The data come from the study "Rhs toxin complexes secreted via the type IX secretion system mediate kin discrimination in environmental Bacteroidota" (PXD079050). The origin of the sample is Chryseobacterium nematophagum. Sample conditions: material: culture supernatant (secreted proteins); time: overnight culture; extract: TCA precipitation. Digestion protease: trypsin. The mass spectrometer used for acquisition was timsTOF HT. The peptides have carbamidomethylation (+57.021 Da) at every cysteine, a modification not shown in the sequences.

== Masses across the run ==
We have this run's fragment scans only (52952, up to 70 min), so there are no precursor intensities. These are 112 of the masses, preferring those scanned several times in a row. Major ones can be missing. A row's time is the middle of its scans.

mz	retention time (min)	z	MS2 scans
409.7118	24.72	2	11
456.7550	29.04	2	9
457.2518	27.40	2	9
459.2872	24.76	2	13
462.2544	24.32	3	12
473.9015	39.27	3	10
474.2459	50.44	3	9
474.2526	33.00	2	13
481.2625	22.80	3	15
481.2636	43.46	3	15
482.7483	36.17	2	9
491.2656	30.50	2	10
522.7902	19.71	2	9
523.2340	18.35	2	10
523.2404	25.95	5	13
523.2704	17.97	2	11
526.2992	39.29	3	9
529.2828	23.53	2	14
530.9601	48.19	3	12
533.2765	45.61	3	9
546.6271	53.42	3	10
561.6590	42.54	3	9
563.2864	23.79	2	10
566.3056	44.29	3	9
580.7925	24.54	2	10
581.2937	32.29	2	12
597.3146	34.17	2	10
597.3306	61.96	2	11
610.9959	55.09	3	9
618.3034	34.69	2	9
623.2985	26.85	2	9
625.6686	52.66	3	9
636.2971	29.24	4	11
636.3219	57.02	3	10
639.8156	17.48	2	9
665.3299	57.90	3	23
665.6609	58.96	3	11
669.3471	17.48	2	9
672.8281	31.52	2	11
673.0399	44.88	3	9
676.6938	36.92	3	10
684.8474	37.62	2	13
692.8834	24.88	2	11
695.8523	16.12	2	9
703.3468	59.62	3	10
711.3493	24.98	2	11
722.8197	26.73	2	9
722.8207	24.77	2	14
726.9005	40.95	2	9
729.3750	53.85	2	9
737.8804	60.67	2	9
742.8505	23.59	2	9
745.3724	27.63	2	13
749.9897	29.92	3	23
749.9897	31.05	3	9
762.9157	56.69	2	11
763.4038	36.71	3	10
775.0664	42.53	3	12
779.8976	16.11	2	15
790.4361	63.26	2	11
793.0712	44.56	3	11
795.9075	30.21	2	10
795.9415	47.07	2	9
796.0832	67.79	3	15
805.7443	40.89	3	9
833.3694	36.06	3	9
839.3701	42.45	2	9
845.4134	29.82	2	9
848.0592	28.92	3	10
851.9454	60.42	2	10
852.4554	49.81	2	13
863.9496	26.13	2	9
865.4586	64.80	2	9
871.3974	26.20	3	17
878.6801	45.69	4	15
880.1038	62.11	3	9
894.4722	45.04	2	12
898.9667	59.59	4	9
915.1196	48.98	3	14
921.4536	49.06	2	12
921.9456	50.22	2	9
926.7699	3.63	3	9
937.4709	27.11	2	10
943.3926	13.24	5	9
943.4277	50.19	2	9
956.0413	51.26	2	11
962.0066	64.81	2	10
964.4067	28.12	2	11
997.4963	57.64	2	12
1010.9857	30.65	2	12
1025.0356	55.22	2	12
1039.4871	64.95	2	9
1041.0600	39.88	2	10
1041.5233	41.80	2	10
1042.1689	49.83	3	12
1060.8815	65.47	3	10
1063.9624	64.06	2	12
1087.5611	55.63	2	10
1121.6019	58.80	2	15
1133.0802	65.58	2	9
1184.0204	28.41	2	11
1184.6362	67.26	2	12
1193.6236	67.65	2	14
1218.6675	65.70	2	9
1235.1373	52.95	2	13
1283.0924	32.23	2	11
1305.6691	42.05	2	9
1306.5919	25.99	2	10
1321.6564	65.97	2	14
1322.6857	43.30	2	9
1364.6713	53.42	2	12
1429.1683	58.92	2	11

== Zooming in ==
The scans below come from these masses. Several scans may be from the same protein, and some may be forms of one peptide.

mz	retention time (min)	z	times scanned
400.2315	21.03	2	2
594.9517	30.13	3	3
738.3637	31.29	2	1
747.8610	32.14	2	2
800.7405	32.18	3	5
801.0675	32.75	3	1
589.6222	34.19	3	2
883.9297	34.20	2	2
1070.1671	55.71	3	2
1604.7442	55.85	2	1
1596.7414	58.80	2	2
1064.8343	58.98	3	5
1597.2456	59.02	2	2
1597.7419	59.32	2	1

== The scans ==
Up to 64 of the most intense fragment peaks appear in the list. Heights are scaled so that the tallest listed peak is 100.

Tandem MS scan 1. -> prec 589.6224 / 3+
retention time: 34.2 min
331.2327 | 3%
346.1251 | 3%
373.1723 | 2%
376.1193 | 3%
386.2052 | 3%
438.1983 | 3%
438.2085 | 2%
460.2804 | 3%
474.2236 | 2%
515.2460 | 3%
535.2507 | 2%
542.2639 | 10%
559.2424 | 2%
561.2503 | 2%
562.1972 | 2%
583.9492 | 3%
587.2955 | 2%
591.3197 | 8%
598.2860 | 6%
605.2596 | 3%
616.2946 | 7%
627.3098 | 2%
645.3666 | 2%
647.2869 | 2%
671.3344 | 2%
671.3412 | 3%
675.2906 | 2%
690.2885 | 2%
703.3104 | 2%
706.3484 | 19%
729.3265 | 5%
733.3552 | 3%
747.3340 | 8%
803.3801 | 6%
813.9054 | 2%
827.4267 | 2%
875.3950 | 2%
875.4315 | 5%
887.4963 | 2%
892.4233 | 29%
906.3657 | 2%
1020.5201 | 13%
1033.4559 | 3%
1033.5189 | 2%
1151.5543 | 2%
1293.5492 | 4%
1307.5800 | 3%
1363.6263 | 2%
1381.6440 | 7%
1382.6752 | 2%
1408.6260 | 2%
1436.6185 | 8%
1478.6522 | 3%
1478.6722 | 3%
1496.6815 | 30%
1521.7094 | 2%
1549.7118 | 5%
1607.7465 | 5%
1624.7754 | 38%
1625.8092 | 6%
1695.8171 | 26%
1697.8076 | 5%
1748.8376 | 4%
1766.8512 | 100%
Top hit: AAKDETMKWDMELAK
Assignment confidence: very high
Not ruled out: none in contention
Explained peaks: parent 1766.8512 | y13 1624.7754 | y12 1496.6815 | y7 892.4233 | y14 1695.8171 | y6 706.3484 | y8 1020.5201 | y13^3 542.2639 | b12 1436.6185 | y5 591.3197 | b7 747.3340 | b6 616.2946 | y11 1381.6440 | b6-H2O 598.2860 | y13-NH3 1607.7465 | b7-H2O 729.3265 | b8 875.4315 | b13 1549.7118 | y4 460.2804 | b5 515.2460 | b4 386.2052 | y12-H2O 1478.6722 | b11 1307.5800 | parent-NH3^3 583.9492 | y7-NH3^2 438.1983 | DME internal 376.1193 | y3 331.2327 | DET internal 346.1251 | a12 1408.6260 | y11-H2O 1363.6263 | KDE internal 373.1723 | MKWD internal 561.2503 | y7-NH3 875.3950 | y9 1151.5543 | WDME internal 562.1972 | KDET internal 474.2236 | a13 1521.7094

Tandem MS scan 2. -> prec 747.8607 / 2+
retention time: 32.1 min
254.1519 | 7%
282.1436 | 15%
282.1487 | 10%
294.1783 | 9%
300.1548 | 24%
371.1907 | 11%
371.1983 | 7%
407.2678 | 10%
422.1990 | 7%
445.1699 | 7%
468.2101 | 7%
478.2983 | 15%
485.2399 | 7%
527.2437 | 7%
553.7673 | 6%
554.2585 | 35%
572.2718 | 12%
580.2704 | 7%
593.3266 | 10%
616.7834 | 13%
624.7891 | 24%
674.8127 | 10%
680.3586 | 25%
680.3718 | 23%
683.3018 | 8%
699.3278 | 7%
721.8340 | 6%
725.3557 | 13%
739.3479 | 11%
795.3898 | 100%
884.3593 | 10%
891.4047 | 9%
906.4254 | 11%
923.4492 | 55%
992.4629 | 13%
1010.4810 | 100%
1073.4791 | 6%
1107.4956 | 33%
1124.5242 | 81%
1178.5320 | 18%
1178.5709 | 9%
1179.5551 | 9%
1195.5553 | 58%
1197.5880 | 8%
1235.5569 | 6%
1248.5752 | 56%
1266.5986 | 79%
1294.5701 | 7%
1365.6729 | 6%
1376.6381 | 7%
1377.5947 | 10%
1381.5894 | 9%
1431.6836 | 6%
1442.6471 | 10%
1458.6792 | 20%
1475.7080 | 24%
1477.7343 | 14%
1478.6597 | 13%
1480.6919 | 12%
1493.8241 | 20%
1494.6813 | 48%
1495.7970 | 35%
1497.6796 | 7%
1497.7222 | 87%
Top hit: Q(deam)VAANSQDSDALFK
Assignment confidence: very high
Not ruled out: none in contention
Explained peaks: y9 1010.4810 | y7 795.3898 | y10 1124.5242 | y12 1266.5986 | y11 1195.5553 | y12-H2O 1248.5752 | y8 923.4492 | b6-H2O 554.2585 | y10-NH3 1107.4956 | y6 680.3586 | y12-H2O^2 624.7891 | b3 300.1548 | y11-NH3 1178.5320 | y4 478.2983 | b3-H2O 282.1436 | y9-H2O 992.4629 | b6 572.2718 | y8-NH3 906.4254 | parent-NH3^2 739.3479 | b4 371.1907 | y3 407.2678 | b9-H2O 884.3593 | y5 593.3266 | y13-NH3^2 674.8127 | y2 294.1783 | b7-NH3 683.3018 | b5-NH3 468.2101 | NSQD internal 445.1699 | b5 485.2399 | y13 1365.6729 | y10-H2O^2 553.7673

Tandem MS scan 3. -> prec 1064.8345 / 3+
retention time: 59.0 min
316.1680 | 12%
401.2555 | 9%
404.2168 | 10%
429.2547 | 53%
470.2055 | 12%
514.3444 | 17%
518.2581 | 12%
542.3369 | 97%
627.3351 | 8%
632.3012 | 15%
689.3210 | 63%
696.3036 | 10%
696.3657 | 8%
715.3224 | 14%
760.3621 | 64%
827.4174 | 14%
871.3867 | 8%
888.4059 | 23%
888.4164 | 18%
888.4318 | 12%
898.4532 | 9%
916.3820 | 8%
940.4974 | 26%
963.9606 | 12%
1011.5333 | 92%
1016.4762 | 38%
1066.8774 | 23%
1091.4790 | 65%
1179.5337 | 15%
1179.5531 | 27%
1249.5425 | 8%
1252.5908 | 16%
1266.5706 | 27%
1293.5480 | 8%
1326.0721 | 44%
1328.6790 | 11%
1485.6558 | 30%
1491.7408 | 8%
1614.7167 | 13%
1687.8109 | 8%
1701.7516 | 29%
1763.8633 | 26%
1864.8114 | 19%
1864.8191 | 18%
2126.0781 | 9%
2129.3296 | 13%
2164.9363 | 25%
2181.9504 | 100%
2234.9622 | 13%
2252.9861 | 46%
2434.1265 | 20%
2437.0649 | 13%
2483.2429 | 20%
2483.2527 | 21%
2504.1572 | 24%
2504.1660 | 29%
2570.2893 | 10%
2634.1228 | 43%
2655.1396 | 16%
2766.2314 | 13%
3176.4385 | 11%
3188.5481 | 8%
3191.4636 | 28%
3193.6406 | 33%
Top hit: MIALLPDWAPGYYSQGYSYQQAGNNDAAK
Assignment confidence: very high
Not ruled out: none in contention
Explained peaks: y20 2181.9504 | b5 542.3369 | b9 1011.5333 | y20^2 1091.4790 | y8 760.3621 | y7 689.3210 | b4 429.2547 | y21 2252.9861 | y24^2 1326.0721 | y24-NH3 2634.1228 | y10 1016.4762 | y16 1701.7516 | y12 1266.5706 | b8 940.4974 | b16 1763.8633 | y20-NH3 2164.9363 | b22 2504.1572 | y17 1864.8114 | y9 888.4164 | a5 514.3444 | y6 632.3012 | y11 1179.5337 | y13^2 715.3224 | y15 1614.7167 | y21-H2O 2234.9622 | b3 316.1680 | y5 518.2581 | PDWA internal 470.2055 | b12 1328.6790 | PGYYSQ internal 696.3036 | y4 404.2168 | a4 401.2555 | y9-NH3 871.3867 | y12-NH3 1249.5425 | b13 1491.7408

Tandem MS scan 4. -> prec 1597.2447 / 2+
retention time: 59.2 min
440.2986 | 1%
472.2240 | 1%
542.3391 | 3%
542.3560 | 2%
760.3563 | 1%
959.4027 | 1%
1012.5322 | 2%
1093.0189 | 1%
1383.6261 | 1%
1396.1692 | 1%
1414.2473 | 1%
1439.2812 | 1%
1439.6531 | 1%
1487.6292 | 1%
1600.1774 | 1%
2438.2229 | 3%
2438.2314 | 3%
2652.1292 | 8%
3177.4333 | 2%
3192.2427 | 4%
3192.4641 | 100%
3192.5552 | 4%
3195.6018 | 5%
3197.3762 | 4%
Top hit: MIALLPDWAPGYYSQGYSYQQ(deam)AGNNDAAK
Assignment confidence: very low
Not ruled out: MIALLPDWAPGYYSQGYSYQ(deam)QAGNNDAAK (very low)
Explained peaks (top candidate): y24 2652.1292 | b5 542.3391 | y8 760.3563 | y26^2 1439.6531 | y14 1487.6292

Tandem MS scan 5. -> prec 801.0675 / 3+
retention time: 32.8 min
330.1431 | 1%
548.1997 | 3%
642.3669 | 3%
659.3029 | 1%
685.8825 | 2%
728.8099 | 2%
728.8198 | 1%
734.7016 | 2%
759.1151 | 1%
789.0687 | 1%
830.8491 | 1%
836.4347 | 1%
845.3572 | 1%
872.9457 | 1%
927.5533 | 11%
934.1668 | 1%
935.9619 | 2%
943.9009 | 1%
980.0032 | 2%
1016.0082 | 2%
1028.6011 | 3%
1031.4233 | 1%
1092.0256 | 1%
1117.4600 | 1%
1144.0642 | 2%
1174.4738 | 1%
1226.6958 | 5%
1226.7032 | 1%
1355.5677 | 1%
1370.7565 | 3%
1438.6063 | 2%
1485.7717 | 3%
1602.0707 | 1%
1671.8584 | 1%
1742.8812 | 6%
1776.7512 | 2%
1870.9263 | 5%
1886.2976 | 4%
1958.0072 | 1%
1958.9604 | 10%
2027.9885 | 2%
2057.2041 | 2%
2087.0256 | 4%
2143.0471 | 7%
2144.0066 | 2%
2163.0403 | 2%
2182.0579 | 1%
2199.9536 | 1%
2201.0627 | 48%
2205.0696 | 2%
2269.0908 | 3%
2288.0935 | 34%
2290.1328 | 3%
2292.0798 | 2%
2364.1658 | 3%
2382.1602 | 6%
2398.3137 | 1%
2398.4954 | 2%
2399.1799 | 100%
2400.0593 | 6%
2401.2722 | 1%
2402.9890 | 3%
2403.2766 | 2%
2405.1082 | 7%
Top hit: ISGGGASQ(deam)ADADSGPTTPEIEALKK
Assignment confidence: moderate
Not ruled out: ISGGGASQADADSGPTTPEIEALKK picked at isotope +1 (very low)
Explained peaks (top candidate): y23 2201.0627 | y24 2288.0935 | y8 927.5533 | y19 1958.9604 | y17 1742.8812 | y11 1226.6958 | y21 2087.0256 | y9 1028.6011 | y13 1370.7565 | y14 1485.7717 | y12^2 642.3669 | y13^2 685.8825 | b12 1031.4233 | y16 1671.8584 | b8 659.3029 | b16-H2O 1355.5677 | b10 845.3572 | y16^2 836.4347 | y23-H2O^2 1092.0256

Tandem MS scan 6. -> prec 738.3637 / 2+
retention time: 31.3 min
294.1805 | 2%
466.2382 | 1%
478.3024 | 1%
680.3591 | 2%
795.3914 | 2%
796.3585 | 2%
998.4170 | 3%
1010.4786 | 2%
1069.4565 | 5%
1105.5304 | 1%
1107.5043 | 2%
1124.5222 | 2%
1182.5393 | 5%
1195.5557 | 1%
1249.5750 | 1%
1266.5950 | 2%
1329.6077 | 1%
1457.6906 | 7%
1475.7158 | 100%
Top hit: none found

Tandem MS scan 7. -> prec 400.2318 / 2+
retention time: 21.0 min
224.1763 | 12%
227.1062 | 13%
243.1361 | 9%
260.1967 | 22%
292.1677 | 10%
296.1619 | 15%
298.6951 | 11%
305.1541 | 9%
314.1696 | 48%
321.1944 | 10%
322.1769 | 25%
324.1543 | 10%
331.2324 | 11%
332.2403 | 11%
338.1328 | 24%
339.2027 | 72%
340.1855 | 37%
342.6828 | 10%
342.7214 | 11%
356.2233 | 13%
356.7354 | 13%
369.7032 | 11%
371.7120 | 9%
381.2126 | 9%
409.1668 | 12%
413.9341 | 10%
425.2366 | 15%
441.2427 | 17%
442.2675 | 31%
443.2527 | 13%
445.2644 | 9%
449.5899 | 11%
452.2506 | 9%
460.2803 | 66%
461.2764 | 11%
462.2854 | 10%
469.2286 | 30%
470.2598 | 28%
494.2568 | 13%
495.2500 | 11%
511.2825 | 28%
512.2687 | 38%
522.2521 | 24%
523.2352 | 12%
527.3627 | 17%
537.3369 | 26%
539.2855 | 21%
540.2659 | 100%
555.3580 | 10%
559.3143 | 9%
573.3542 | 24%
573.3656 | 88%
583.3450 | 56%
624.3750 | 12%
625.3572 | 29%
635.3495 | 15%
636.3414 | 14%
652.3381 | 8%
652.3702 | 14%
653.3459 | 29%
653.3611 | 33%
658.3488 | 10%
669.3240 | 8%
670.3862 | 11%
Top hit: PEIEALK
Assignment confidence: high
Not ruled out: none in contention
Explained peaks: b5 540.2659 | y5 573.3656 | y4 460.2803 | IEA internal 314.1696 | a5 512.2687 | b3 340.1855 | y4-H2O 442.2675 | b4 469.2286 | a6 625.3572 | b6 653.3459 | b3-H2O 322.1769 | b5-H2O 522.2521 | y2 260.1967 | IEA-H2O internal 296.1619 | b6-H2O 635.3495 | y4-NH3 443.2527 | b2 227.1062 | y3 331.2324 | y5-H2O 555.3580

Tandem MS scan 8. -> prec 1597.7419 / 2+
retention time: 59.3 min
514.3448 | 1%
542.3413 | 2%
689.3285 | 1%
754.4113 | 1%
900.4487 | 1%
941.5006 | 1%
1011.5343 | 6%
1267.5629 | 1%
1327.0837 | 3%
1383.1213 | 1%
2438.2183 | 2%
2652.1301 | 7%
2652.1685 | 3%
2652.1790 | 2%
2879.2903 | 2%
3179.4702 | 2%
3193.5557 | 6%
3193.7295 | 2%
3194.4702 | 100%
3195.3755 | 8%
Top hit: MIALLPDWAPGYYSQGYSYQ(deam)QAGNNDAAK picked at isotope +1
Assignment confidence: low
Not ruled out: none in contention
Explained peaks: y24 2652.1301 | b9 1011.5343 | b5 542.3413 | b7 754.4113 | y25^2 1383.1213 | a5 514.3448 | y12 1267.5629 | y7 689.3285

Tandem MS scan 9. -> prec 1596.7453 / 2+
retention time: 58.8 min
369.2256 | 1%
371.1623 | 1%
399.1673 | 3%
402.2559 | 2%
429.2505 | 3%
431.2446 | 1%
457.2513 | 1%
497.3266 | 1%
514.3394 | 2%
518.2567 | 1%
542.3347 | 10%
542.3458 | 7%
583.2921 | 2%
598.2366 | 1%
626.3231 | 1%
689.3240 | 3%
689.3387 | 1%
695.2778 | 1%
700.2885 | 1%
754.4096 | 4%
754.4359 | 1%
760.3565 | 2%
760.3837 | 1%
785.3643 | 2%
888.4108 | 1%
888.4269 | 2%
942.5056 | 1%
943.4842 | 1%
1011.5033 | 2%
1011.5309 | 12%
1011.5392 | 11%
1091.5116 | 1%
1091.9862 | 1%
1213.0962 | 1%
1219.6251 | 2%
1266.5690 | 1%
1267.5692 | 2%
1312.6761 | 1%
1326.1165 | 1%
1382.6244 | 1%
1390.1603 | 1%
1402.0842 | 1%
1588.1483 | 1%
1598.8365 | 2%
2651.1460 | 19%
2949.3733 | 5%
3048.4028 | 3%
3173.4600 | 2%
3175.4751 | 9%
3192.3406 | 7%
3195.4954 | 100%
Same neutral mass as scan 3, in a different charge state and at about the same time. Recurring here: scan 3's b4, b5, b9, y5, y7, y8, y9 and y12.
Top hit: MIALLPDWAPGYYSQGYSYQQAGNNDAAK
Assignment confidence: high
Not ruled out: none in contention
Explained peaks: y24 2651.1460 | b9 1011.5309 | b5 542.3347 | b7 754.4096 | b4 429.2505 | PDW internal 399.1673 | y7 689.3240 | y8 760.3565 | a5 514.3394 | y25^2 1382.6244 | y9 888.4108 | y12 1266.5690 | y5 518.2567

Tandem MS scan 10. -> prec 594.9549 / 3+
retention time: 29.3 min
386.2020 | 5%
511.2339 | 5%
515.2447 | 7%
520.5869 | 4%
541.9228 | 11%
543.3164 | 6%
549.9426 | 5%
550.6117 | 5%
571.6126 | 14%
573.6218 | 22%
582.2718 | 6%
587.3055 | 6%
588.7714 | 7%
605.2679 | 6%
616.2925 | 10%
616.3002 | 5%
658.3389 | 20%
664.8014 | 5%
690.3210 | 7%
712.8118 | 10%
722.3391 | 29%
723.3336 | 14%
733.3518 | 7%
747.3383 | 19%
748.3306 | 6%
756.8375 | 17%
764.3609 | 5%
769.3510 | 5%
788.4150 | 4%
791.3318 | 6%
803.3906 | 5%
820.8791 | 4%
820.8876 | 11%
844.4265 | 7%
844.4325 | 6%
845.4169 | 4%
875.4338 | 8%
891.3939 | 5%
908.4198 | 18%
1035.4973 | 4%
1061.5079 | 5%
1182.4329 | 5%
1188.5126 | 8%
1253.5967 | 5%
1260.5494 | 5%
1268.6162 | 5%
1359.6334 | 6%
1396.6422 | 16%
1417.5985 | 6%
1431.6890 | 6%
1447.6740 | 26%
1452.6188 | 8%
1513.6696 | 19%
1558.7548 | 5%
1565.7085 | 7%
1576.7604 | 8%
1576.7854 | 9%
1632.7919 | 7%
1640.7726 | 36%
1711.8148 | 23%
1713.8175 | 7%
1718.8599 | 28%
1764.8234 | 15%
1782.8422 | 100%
Against scan 1, this peptide measures about 16.00 Da heavier. Recurring here: that scan's b4, b5, b6, b7 and b8. Shifted by that mass: that scan's b12 to 1452.6188, b13 to 1565.7085, y6 to 722.3391, y7 to 908.4198, y13 to 1640.7726.
Top hit: AAKDETMKWDM(ox)ELAK
Assignment confidence: very high
Not ruled out: none in contention
Explained peaks: parent 1782.8422 | y13 1640.7726 | y6 722.3391 | y14 1711.8148 | parent-CH4SO^3 573.6218 | y6-CH4SO 658.3389 | b7 747.3383 | y7 908.4198 | y12^2 756.8375 | y13^2 820.8876 | b6 616.2925 | b12 1452.6188 | y13-CH4SO 1576.7604 | b8 875.4338 | b5 515.2447 | b10^2 588.7714 | y7-CH4SO 844.4265 | y11-H2O^2 690.3210 | b13 1565.7085 | y12-NH3^2 748.3306 | y5-CH4SO 543.3164 | b4 386.2020 | b9 1061.5079 | y10 1268.6162 | y7-NH3 891.3939

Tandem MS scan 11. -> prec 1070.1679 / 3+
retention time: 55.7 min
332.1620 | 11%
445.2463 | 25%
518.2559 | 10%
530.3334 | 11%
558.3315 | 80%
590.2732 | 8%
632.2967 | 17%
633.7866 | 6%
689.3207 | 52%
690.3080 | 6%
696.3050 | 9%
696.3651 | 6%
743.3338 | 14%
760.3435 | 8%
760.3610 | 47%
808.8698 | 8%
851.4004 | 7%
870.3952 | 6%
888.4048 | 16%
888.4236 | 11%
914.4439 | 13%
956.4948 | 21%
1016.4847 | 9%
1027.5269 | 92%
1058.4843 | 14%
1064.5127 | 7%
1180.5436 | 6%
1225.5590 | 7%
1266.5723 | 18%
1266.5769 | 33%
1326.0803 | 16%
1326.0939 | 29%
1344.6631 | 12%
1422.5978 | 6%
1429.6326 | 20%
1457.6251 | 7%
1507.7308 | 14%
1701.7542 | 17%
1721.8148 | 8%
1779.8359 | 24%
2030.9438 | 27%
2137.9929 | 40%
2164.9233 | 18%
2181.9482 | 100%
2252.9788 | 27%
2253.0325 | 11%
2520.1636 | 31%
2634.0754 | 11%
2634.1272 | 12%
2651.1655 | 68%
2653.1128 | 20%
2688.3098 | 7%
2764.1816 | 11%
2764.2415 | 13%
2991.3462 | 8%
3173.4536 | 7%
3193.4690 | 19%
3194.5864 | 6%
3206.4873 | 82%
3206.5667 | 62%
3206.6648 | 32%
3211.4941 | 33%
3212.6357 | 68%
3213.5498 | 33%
Compared with scan 3, this peptide measures about 16.00 Da heavier. Recurring here: scan 3's y8, y9, y10, y12, y16, y20, y21 and y24^2. Shifted by that mass: that scan's b3 to 332.1620, b4 to 445.2463, b5 to 558.3315, b8 to 956.4948, b9 to 1027.5269.
Top hit: M(ox)IALLPDWAPGYYSQGYSYQQAGNNDAAK
Assignment confidence: very high
Not ruled out: none in contention
Explained peaks: y20 2181.9482 | b9 1027.5269 | b5 558.3315 | y24 2651.1655 | y7 689.3207 | y8 760.3610 | b22 2520.1636 | y21 2252.9788 | b4 445.2463 | b16 1779.8359 | b8 956.4948 | y13 1429.6326 | y12 1266.5723 | y20-NH3 2164.9233 | y6 632.2967 | y16 1701.7542 | y24^2 1326.0803 | b13 1507.7308 | y8-NH3 743.3338 | y25 2764.2415 | y24-NH3 2634.1272 | b12 1344.6631 | b3 332.1620 | y9 888.4236 | a5 530.3334 | y5 518.2559 | y10 1016.4847 | b27 2991.3462 | y11^2 590.2732 | y9-H2O 870.3952 | y12^2 633.7866

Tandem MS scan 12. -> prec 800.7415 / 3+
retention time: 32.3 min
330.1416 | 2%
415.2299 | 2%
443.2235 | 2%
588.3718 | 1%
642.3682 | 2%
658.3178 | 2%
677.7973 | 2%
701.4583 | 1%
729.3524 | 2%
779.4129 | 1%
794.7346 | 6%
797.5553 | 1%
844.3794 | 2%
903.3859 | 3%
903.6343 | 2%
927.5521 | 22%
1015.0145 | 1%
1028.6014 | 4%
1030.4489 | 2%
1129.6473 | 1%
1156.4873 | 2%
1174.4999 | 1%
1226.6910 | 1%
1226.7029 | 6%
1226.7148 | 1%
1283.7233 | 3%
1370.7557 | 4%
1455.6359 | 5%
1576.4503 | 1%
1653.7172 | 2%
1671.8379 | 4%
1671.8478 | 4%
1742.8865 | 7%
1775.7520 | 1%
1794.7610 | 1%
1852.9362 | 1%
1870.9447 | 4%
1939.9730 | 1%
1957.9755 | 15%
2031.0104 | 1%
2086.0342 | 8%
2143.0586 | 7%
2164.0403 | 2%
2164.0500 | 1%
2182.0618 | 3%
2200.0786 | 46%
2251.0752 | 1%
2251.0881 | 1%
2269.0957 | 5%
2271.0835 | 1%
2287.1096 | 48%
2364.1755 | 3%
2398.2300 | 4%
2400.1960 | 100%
Top hit: ISGGGASQADADSGPTTPEIEALKK
Assignment confidence: very high
Not ruled out: none in contention
Explained peaks: parent 2400.1960 | y24 2287.1096 | y23 2200.0786 | y8 927.5521 | y19 1957.9755 | y21 2086.0342 | y17 1742.8865 | y22 2143.0586 | y11 1226.7029 | parent-H2O^3 794.7346 | b17-H2O 1455.6359 | y24-H2O 2269.0957 | y9 1028.6014 | y18 1870.9447 | y13 1370.7557 | y16 1671.8478 | y23-H2O 2182.0618 | y12 1283.7233 | b12 1030.4489 | b8 658.3178 | b10 844.3794 | b14-H2O 1156.4873 | a6 415.2299 | b9 729.3524 | b6 443.2235 | y12^2 642.3682 | y6 701.4583 | y18-H2O 1852.9362 | b14 1174.4999 | y19-H2O 1939.9730 | y20^2 1015.0145 | y10 1129.6473 | y5 588.3718

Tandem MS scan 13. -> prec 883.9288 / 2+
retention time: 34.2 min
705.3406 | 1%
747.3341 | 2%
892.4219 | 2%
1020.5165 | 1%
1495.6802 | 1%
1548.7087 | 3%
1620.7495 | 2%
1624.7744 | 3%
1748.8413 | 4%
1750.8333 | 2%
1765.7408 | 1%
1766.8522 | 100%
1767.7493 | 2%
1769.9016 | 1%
The same neutral mass as scan 1, at another charge and at about the same time. The peaks in common include that scan's b7, y7, y8 and y13.
Top hit: AAKDETMKWDMELAK
Assignment confidence: high
Not ruled out: none in contention
Explained peaks: parent 1766.8522 | y13 1624.7744 | b14 1620.7495 | y7 892.4219 | b7 747.3341 | y8 1020.5165

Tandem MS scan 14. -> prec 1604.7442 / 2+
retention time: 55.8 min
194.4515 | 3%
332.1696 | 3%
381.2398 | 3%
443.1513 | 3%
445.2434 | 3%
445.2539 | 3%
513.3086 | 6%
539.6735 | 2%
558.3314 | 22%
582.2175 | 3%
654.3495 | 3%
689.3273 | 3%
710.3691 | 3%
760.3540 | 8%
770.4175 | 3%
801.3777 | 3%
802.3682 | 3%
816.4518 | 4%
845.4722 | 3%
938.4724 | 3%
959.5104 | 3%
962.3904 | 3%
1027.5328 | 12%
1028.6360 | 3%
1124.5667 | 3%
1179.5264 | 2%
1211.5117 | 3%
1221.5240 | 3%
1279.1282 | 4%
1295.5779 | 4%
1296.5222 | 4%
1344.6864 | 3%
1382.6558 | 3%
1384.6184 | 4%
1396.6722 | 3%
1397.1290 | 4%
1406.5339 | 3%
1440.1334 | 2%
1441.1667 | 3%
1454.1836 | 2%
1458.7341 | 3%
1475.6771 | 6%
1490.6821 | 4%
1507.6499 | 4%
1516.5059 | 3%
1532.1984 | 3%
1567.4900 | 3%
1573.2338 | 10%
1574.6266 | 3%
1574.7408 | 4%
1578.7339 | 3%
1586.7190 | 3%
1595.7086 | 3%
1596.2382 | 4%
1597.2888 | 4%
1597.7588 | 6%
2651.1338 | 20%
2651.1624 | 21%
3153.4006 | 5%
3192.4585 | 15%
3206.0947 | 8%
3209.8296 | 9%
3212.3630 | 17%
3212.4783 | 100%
The same neutral mass as scan 11, in a different charge state and at about the same time. The peaks in common include scan 11's b3, b4, b5, b9, b12, y7, y8 and y24.
Top hit: M(ox)IALLPDWAPGYYSQGYSYQQAGNNDAAK
Assignment confidence: high
Not ruled out: none in contention
Explained peaks: b5 558.3314 | y24 2651.1338 | b9 1027.5328 | y8 760.3540 | parent-NH3^2 1596.2382 | b7 770.4175 | b3 332.1696 | y7 689.3273 | b4 445.2434 | b8-H2O 938.4724 | parent-H2O^2 1595.7086 | y22-NH3^2 1211.5117 | b12 1344.6864 | b10 1124.5667 | y11 1179.5264

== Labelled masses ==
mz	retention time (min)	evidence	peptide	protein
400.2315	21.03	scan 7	PEIEALK	Tetratricopeptide repeat protein (A0A3M7L824)
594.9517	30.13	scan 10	AAKDETMKWDM(ox)ELAK	Tetratricopeptide repeat protein (A0A3M7L824)
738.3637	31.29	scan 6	unknown	-
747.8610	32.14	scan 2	Q(deam)VAANSQDSDALFK	Tetratricopeptide repeat protein (A0A3M7L824)
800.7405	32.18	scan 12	ISGGGASQADADSGPTTPEIEALKK	Tetratricopeptide repeat protein (A0A3M7L824)
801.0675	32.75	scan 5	ISGGGASQ(deam)ADADSGPTTPEIEALKK (uncertain)	Tetratricopeptide repeat protein (A0A3M7L824)
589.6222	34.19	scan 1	AAKDETMKWDMELAK	Tetratricopeptide repeat protein (A0A3M7L824)
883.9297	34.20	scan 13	AAKDETMKWDMELAK	Tetratricopeptide repeat protein (A0A3M7L824)
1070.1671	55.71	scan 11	M(ox)IALLPDWAPGYYSQGYSYQQAGNNDAAK	Tetratricopeptide repeat protein (A0A3M7L824)
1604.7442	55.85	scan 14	M(ox)IALLPDWAPGYYSQGYSYQQAGNNDAAK	Tetratricopeptide repeat protein (A0A3M7L824)
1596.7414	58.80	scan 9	MIALLPDWAPGYYSQGYSYQQAGNNDAAK	Tetratricopeptide repeat protein (A0A3M7L824)
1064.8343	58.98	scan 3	MIALLPDWAPGYYSQGYSYQQAGNNDAAK	Tetratricopeptide repeat protein (A0A3M7L824)
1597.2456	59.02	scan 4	MIALLPDWAPGYYSQGYSYQQ(deam)AGNNDAAK (only a guess)	Tetratricopeptide repeat protein (A0A3M7L824), if the peptide is right
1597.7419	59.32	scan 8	MIALLPDWAPGYYSQGYSYQ(deam)QAGNNDAAK picked at isotope +1 (uncertain)	Tetratricopeptide repeat protein (A0A3M7L824), if the peptide is right

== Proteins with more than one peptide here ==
- Scans 1, 2, 3, 5, 7, 9, 10, 11, 12, 13 and 14: 5 peptides of Tetratricopeptide repeat protein (D1632_17585, A0A3M7L824). These scans cover residues 380-433 and 454-482 of its 549 residues. Scans 4 and 8 may belong here too.